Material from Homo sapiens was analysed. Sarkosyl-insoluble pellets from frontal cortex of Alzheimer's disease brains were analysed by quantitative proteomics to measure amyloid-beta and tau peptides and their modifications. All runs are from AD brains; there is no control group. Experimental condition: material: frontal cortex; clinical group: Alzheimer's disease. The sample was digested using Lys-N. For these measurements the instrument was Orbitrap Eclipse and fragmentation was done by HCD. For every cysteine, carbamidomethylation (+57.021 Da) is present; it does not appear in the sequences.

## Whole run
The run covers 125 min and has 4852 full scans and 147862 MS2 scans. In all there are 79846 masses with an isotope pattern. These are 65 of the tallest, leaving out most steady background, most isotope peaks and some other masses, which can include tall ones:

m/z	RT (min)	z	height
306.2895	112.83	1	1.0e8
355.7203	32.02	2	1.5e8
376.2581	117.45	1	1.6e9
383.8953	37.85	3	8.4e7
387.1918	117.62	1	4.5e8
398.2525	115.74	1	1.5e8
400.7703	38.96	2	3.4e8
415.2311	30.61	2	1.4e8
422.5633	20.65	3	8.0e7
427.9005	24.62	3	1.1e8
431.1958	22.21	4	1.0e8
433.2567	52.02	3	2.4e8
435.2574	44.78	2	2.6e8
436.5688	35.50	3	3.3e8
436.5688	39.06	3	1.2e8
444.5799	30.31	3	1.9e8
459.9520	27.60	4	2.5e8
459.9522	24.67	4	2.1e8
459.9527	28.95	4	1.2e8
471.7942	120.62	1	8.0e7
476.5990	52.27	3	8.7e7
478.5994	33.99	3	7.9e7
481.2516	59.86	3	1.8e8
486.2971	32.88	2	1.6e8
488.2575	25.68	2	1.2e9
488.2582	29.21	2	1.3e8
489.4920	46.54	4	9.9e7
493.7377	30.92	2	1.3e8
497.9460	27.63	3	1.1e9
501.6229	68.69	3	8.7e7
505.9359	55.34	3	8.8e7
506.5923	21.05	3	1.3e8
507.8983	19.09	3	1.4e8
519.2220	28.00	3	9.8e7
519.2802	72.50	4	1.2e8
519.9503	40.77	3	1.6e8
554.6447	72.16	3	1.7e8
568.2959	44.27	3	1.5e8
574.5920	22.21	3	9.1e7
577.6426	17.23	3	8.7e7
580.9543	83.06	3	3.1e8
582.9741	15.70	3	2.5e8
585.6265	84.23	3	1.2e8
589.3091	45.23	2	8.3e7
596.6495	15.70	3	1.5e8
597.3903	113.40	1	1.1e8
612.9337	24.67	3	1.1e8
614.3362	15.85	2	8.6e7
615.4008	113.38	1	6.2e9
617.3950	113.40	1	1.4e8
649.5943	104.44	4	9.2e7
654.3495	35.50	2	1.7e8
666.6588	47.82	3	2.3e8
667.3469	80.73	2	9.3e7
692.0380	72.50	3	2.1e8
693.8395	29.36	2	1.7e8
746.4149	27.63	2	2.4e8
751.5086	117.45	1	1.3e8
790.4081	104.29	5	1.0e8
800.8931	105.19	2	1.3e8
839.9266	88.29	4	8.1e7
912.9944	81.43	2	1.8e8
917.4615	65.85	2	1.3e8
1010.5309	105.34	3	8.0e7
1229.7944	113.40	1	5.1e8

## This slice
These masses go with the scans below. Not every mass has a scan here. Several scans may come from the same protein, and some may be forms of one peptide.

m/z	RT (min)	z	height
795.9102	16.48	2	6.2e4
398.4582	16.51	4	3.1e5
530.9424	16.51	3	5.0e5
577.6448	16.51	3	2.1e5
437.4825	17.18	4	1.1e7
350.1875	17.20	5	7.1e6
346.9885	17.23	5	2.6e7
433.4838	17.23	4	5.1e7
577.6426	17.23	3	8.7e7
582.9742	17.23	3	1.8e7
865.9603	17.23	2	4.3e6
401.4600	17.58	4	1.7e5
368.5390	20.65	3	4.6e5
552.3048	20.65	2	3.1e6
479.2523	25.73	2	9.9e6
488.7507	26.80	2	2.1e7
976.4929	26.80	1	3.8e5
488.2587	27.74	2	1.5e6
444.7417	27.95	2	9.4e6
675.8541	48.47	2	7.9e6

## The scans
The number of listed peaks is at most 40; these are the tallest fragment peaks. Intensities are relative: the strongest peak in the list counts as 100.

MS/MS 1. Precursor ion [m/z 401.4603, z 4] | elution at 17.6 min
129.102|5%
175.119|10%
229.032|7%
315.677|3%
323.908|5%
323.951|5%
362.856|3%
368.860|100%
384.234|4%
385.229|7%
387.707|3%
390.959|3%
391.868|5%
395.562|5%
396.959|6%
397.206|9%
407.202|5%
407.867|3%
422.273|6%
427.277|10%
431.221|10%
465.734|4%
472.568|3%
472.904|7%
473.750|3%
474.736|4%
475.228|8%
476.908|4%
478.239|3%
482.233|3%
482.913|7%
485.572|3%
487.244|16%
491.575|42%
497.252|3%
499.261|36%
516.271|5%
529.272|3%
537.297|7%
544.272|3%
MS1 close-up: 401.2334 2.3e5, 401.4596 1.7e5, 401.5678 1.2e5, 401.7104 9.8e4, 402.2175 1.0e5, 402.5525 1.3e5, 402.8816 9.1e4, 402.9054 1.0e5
Possible peptides:
1) LGGRDSRSGSPMARR [99%]
From: Myelin basic protein (MBP, P02686)
Peak assignments: y10 3+ at 368.860, b5 at 499.261, b10 2+ at 487.244, y1 at 175.119, y8 2+ at 431.221, precursor-NH3 4+ at 397.206, y3-NH3 at 385.229, precursor-H2O 4+ at 396.959, y4-NH3 at 516.271, y11 3+ at 407.202, b14 3+ at 476.908, b4 at 384.234, y10-NH3 2+ at 544.272, y14 3+ at 497.252, y5 2+ at 315.677, y13 3+ at 478.239, b5-NH3 at 482.233, y7 2+ at 387.707

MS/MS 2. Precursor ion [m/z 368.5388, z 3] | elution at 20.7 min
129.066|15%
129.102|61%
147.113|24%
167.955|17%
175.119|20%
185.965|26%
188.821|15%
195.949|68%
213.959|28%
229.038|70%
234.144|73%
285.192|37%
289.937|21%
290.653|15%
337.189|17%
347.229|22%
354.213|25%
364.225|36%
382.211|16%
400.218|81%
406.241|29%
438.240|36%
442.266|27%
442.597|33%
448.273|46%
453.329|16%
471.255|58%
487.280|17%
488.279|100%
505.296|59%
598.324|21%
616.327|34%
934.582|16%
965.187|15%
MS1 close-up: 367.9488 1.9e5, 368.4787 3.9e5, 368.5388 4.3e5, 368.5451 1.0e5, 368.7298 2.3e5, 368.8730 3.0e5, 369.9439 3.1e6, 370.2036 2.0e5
Possible peptides:
1) KGVDAQGTLSK [99%]
From: Myelin basic protein (MBP, P02686)
Peak assignments: y5-NH3 at 488.279, b4 at 400.218, y2 at 234.144, y1-H2O at 129.102, y5 at 505.296, b5 at 471.255, y4 at 448.273, b3 at 285.192, y6-NH3 at 616.327, y1 at 147.113, y3 at 347.229, y5-H2O at 487.280, b4-H2O at 382.211

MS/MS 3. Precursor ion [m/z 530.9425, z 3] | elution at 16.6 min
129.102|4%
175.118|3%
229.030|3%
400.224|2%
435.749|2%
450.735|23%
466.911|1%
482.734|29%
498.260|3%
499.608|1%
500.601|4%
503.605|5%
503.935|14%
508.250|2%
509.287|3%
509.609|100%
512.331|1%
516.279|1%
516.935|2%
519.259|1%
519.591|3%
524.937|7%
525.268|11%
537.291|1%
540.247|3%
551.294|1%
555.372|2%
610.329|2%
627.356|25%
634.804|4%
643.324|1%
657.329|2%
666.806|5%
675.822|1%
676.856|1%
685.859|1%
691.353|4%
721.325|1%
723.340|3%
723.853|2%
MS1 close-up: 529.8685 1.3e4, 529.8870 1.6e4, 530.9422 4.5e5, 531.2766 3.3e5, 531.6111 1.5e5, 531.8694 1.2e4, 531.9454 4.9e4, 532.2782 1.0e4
Possible peptides:
1) KLGGRDSRSGSPM(ox)AR [90%]
From: Myelin basic protein (MBP, P02686)
Peak assignments: precursor-CH4SO 3+ at 509.609, y9 2+ at 482.734, b6 at 627.356, y9-CH4SO 2+ at 450.735, precursor-NH3 3+ at 525.268, precursor-H2O 3+ at 524.937, y13-NH3 2+ at 666.806, y14-NH3 2+ at 723.340, y1 at 175.118, y10 2+ at 540.247, y10-CH4SO 2+ at 508.250, b8 2+ at 435.749, b6-NH3 at 610.329, y7-CH4SO at 657.329, y7 at 721.325, b11 2+ at 551.294, b5 at 512.331

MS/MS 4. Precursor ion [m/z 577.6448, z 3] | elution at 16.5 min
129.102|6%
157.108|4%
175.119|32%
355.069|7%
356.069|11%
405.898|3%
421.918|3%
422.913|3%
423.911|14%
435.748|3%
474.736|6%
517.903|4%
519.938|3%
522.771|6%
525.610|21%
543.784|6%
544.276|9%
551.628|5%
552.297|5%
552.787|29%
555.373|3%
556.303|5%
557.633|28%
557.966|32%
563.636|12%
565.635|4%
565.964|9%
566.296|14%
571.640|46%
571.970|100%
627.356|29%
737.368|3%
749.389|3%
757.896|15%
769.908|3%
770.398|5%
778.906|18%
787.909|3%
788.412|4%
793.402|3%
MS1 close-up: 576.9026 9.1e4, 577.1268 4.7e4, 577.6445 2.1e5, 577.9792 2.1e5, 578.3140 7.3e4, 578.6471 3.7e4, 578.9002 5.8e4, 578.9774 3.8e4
Against scan 3, this peptide measures about 140.11 Da heavier. Shared peaks include scan 3's b6, b8 2+ and y1. Moved by the same mass, divided by the ion's charge: that scan's y9 2+ to 552.787 (y10 2+ here).
Possible peptides:
1) KLGGRDSRSGSPMARR [60%]
2) none of these [40%]
From: Myelin basic protein (MBP, P02686), if the peptide is right
Peak assignments: precursor-NH3 3+ at 571.970, precursor-H2O 3+ at 571.640, y1 at 175.119, b6 at 627.356, y10 2+ at 552.787, b15 2+ at 778.906, y10-NH3 2+ at 544.276, y10-H2O 2+ at 543.784, b15-NH3 2+ at 770.398, y1-H2O at 157.108, b8 2+ at 435.748, b15-H2O 2+ at 769.908, y15-NH3 2+ at 793.402

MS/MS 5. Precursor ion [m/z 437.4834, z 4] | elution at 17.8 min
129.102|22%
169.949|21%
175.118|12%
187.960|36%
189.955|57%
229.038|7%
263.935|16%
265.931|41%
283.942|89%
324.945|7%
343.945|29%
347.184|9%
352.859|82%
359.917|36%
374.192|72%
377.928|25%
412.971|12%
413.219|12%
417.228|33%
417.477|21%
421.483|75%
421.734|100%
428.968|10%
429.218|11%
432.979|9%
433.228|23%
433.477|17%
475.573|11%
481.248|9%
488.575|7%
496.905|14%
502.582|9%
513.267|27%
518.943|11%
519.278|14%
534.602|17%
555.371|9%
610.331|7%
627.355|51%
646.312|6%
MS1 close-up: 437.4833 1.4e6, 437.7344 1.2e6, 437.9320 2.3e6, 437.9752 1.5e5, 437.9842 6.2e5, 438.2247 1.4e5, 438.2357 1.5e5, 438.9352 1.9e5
Possible peptides:
1) KLGGRDSRSGSPM(ox)ARR [60%]
2) none of these [40%]
From: Myelin basic protein (MBP, P02686), if the peptide is right
Peak assignments: precursor-CH4SO 4+ iso1 at 421.734, precursor-CH4SO 4+ at 421.483, y10 3+ at 374.192, b6 at 627.355, precursor-NH3 4+ at 433.228, precursor-NH3 4+ iso1 at 433.477, y1 at 175.118, precursor-H2O 4+ at 432.979, y14 3+ at 502.582, b6-NH3 at 610.331

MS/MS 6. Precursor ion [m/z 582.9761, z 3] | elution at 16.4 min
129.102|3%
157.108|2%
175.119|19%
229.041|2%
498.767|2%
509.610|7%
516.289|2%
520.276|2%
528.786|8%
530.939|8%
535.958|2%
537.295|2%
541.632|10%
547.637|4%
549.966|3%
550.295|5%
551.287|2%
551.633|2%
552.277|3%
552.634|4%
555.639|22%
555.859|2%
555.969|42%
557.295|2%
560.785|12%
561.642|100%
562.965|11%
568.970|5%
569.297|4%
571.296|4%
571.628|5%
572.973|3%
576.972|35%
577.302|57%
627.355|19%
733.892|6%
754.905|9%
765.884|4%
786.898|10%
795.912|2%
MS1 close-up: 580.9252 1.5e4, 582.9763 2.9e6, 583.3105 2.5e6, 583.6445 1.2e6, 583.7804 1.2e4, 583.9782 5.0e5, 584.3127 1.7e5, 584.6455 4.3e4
Against scan 3, this peptide measures about 156.10 Da heavier. Recurring here: scan 3's b6, b11 2+ and y1. Moved by the same mass, divided by the ion's charge: scan 3's y9 2+ to 560.785 (y10 2+ here).
Possible peptides:
1) KLGGRDSRSGSPM(ox)ARR [60%]
2) none of these [40%]
From: Myelin basic protein (MBP, P02686), if the peptide is right
Peak assignments: precursor-CH4SO 3+ at 561.642, precursor-NH3 3+ at 577.302, precursor-H2O 3+ at 576.972, y1 at 175.119, b6 at 627.355, y10 2+ at 560.785, b15 2+ at 786.898, y10-CH4SO 2+ at 528.786, y10-NH3 2+ at 552.277, b11 2+ at 551.287, b10-H2O 2+ at 498.767, y1-H2O at 157.108

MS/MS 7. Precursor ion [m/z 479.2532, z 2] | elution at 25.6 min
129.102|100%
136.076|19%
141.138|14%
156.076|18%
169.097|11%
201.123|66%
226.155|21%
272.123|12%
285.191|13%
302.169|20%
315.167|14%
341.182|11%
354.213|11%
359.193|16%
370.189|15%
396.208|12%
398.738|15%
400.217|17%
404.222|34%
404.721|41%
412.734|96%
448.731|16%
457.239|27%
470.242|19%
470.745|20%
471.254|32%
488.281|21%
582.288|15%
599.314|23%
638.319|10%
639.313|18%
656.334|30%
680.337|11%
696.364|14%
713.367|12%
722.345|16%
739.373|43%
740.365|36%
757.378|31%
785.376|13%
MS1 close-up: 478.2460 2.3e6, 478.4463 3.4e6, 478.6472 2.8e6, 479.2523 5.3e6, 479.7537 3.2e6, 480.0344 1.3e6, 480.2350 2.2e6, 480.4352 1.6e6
Compared with scan 2, the neutral mass is about 146.10 Da lighter. The peaks in common include that scan's b3, b4 and b5. Moved by the same mass: scan 2's y3 to 201.123 (y2 here), y4 to 302.169 (y3 here), y5 to 359.193 (y4 here).
Possible peptides:
1) KGVDAQGTLS(-h2o) [50%]
2) KGVDAQGT(-h2o)LS [35%]
From: Myelin basic protein (MBP, P02686)
Peak assignments for the leading candidate: y2 at 201.123, b8-H2O at 739.373, b5 at 471.254, b8 at 757.378, b7 at 656.334, b6 at 599.314, precursor-H2O 2+ iso1 at 470.745, y3 at 302.169, precursor-H2O 2+ at 470.242, b7-NH3 at 639.313, b4 at 400.217, y4 at 359.193, b8-H2O 2+ at 370.189, b6-NH3 at 582.288, b3 at 285.191, internal GVD at 272.123, y4-H2O at 341.182, b2-NH3 at 169.097, b7-H2O at 638.319

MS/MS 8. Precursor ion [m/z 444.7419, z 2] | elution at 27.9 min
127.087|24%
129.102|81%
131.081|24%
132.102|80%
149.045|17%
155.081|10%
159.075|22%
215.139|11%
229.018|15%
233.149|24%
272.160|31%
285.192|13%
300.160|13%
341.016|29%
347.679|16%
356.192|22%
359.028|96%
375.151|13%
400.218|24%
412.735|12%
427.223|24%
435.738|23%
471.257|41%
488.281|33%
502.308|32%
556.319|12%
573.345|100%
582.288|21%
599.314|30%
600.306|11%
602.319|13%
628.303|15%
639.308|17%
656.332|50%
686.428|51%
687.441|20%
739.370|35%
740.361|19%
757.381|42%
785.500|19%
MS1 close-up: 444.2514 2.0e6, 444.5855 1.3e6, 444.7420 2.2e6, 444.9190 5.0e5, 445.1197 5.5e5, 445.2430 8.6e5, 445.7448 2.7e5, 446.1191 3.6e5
Compared with scan 2, this peptide measures about 215.13 Da lighter. Recurring here: scan 2's b3, b4 and b5. Moved by the same mass: scan 2's y3 to 132.102 (y1 here), y4 to 233.149 (y2 here).
Possible peptides:
1) KGVDAQGTL [99%]
From: Myelin basic protein (MBP, P02686)
Peak assignments: y1 at 132.102, b7 at 656.332, b8 at 757.381, b5 at 471.257, b8-H2O at 739.370, y3-H2O at 272.160, b6 at 599.314, y2 at 233.149, b4 at 400.218, precursor-H2O 2+ at 435.738, b6-NH3 at 582.288, b8-NH3 at 740.361, b7-NH3 at 639.308, b3 at 285.192, b6 2+ at 300.160, y2-H2O at 215.139

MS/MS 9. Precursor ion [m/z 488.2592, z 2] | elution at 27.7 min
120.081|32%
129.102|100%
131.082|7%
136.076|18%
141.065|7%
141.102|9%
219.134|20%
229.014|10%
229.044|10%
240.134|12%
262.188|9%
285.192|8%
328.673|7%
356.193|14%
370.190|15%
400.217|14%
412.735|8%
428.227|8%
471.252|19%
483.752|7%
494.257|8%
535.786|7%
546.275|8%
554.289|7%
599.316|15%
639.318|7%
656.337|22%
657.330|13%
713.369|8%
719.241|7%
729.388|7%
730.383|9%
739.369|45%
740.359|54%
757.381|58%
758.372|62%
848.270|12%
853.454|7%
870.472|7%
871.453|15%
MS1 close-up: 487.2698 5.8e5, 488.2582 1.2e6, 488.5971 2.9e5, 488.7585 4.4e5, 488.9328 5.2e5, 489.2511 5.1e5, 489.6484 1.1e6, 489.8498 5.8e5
Against scan 8, the neutral mass is about 87.03 Da heavier. Recurring here: scan 8's b3, b4, b5, b6, b7 and b8. Shifted by that mass: scan 8's y1 to 219.134 (y2 here).
Possible peptides:
1) KGVDAQGTLS [99%]
From: Myelin basic protein (MBP, P02686)
Peak assignments: b8 at 757.381, b8-NH3 at 740.359, b8-H2O at 739.369, b7 at 656.337, y2 at 219.134, b5 at 471.252, b8-H2O 2+ at 370.190, b6 at 599.316, b4 at 400.217, b3 at 285.192, b9 at 870.472, b9-NH3 at 853.454, a8 at 729.388, b7-NH3 at 639.318, b7 2+ at 328.673

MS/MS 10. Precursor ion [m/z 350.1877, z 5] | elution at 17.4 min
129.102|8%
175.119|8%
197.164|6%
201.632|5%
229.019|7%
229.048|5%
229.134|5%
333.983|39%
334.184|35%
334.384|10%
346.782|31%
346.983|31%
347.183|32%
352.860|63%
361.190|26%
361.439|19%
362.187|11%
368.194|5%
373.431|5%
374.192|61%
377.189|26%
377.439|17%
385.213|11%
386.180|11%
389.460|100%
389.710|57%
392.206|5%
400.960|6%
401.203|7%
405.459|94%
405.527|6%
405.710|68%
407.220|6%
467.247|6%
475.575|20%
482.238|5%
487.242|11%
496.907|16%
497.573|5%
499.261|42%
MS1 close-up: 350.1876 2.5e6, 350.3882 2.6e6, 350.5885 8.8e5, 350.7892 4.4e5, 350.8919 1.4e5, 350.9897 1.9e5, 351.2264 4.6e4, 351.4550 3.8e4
Possible peptides:
1) KLGGRDSRSGSPM(ox)ARR [60%]
2) none of these [40%]
From: Myelin basic protein (MBP, P02686), if the peptide is right
Peak assignments: y10 3+ at 374.192, b10-NH3 2+ at 499.261, precursor-NH3 5+ iso2 at 347.183, precursor-NH3 5+ at 346.782, precursor-NH3 5+ iso1 at 346.983, y1 at 175.119, y3 2+ at 201.632

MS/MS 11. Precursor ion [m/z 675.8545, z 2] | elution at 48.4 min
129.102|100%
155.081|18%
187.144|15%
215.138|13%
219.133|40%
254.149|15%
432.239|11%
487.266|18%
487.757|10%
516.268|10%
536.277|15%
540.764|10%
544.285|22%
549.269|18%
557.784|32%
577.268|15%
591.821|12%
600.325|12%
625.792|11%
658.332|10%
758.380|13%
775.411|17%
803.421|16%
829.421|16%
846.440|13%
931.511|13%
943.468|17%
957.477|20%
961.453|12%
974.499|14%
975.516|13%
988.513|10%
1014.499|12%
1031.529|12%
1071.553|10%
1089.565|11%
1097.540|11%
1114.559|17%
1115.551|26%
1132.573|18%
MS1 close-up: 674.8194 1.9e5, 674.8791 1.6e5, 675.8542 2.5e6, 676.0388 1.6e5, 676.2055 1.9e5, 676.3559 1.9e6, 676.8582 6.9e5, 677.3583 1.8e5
Relative to scan 9, this peptide measures about 375.19 Da heavier. Recurring here: scan 9's y2. Shifted by that mass, divided by the ion's charge: that scan's b4 to 775.411 (b7 here), b5 to 846.440 (b8 here), b6 to 974.499 (b9 here), b7 to 1031.529 (b10 here), b7 2+ to 516.268 (b10 2+ here).
Possible peptides:
1) KGFK(carb)GVDAQGTLS [65%]
2) (carb)-KGFKGVDAQGTLS [10%]
3) none of these [25%]
From: Myelin basic protein (MBP, P02686), if the peptide is right
Peak assignments for the leading candidate: y2 at 219.133, b11-H2O 2+ at 557.784, b11-NH3 at 1115.551, b5-NH3 at 544.285, b9-NH3 at 957.477, b4-NH3 at 487.266, b11 at 1132.573, b11-H2O at 1114.559, b7 at 775.411, b8-NH3 at 829.421, internal TL-CO at 187.144, b9 at 974.499, b8 at 846.440, internal TL at 215.138, b7-NH3 at 758.380, b10 at 1031.529, b10-NH3 at 1014.499, b9 2+ at 487.757, b10 2+ at 516.268

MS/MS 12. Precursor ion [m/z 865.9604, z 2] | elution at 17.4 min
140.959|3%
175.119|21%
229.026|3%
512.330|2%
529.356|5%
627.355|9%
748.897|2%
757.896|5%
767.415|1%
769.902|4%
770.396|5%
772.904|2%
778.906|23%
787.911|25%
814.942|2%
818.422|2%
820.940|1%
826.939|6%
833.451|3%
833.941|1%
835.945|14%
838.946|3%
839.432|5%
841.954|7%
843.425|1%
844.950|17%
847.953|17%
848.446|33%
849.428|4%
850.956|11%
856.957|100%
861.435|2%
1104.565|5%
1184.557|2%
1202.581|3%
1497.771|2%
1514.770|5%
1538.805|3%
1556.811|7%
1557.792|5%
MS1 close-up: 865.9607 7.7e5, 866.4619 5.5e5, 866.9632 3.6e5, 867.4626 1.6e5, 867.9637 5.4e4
Relative to scan 1, the neutral mass is about 128.09 Da heavier. Recurring here: that scan's y1. Shifted by that mass: that scan's b4 to 512.330 (b5 here), b5 to 627.355 (b6 here).
Possible peptides:
1) KLGGRDSRSGSPMARR [90%]
From: Myelin basic protein (MBP, P02686)
Peak assignments: precursor-H2O 2+ at 856.957, b15 2+ at 778.906, y1 at 175.119, b6 at 627.355, b15 at 1556.811, y10 at 1104.565, b15-NH3 2+ at 770.396, b15-H2O 2+ at 769.902, b15-H2O at 1538.805, b5 at 512.330, y8 at 861.435, y8-H2O at 843.425

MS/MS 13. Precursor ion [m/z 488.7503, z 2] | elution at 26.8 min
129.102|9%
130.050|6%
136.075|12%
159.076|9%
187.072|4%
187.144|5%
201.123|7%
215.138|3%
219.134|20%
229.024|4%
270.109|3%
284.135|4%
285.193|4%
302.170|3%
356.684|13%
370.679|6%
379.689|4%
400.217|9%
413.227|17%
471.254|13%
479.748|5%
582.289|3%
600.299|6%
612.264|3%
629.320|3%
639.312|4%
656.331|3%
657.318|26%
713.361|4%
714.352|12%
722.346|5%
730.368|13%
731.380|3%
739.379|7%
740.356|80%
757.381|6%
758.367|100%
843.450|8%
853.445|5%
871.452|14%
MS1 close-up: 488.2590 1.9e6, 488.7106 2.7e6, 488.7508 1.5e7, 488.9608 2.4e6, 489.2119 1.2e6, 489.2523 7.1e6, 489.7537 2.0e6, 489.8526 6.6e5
Relative to scan 9, this peptide measures about 0.98 Da heavier. Recurring here: that scan's b3, b4, b5 and y2. Shifted by that mass: scan 9's b6 to 600.299, b7 to 657.318, b8 to 758.367, b9 to 871.452.
Possible peptides:
1) KGVDAQ(deam)GTLS [99%]
From: Myelin basic protein (MBP, P02686)
Peak assignments: b8 at 758.367, b8-H2O at 740.356, b7 at 657.318, y2 at 219.134, b9 at 871.452, a8 at 730.368, b5 at 471.254, b4 at 400.217, internal GT at 159.076, y2-H2O at 201.123, b6 at 600.299, b8-H2O 2+ at 370.679, precursor-H2O 2+ at 479.748, b9-H2O at 853.445, internal TL-CO at 187.144, b3 at 285.193, b7-H2O at 639.312, b8 2+ at 379.689, internal DA at 187.072, internal TL at 215.138, a7 at 629.320, b6-H2O at 582.289, y3-H2O at 302.170

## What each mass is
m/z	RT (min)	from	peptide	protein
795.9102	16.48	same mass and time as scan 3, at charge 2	KLGGRDSRSGSPM(ox)AR	MBP
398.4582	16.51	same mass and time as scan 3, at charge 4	KLGGRDSRSGSPM(ox)AR	MBP
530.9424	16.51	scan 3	KLGGRDSRSGSPM(ox)AR	MBP
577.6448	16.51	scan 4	KLGGRDSRSGSPMARR (uncertain)	MBP, if the peptide is right
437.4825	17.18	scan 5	KLGGRDSRSGSPM(ox)ARR (uncertain)	MBP, if the peptide is right
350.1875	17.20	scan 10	KLGGRDSRSGSPM(ox)ARR (uncertain)	MBP, if the peptide is right
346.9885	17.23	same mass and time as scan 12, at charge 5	KLGGRDSRSGSPMARR	MBP
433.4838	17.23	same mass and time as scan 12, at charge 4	KLGGRDSRSGSPMARR	MBP
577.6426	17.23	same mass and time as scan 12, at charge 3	KLGGRDSRSGSPMARR	MBP
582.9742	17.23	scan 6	KLGGRDSRSGSPM(ox)ARR (uncertain)	MBP, if the peptide is right
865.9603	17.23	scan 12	KLGGRDSRSGSPMARR	MBP
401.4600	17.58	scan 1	LGGRDSRSGSPMARR	MBP
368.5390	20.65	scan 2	KGVDAQGTLSK	MBP
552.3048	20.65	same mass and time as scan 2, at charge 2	KGVDAQGTLSK	MBP
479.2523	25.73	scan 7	KGVDAQGTLS(-h2o) (site uncertain)	MBP
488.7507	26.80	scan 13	KGVDAQ(deam)GTLS	MBP
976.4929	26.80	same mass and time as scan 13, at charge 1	KGVDAQ(deam)GTLS	MBP
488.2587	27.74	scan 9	KGVDAQGTLS	MBP
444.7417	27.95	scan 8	KGVDAQGTL	MBP
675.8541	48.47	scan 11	KGFK(carb)GVDAQGTLS (uncertain)	MBP, if the peptide is right

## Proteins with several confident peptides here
- Scans 1, 2, 3, 7, 8, 9, 12 and 13: 6 peptides of Myelin basic protein (MBP, P02686). These scans cover residues 276-286 and 289-304 of its 304 residues. Scans 4, 5, 6, 10 and 11 may belong here too.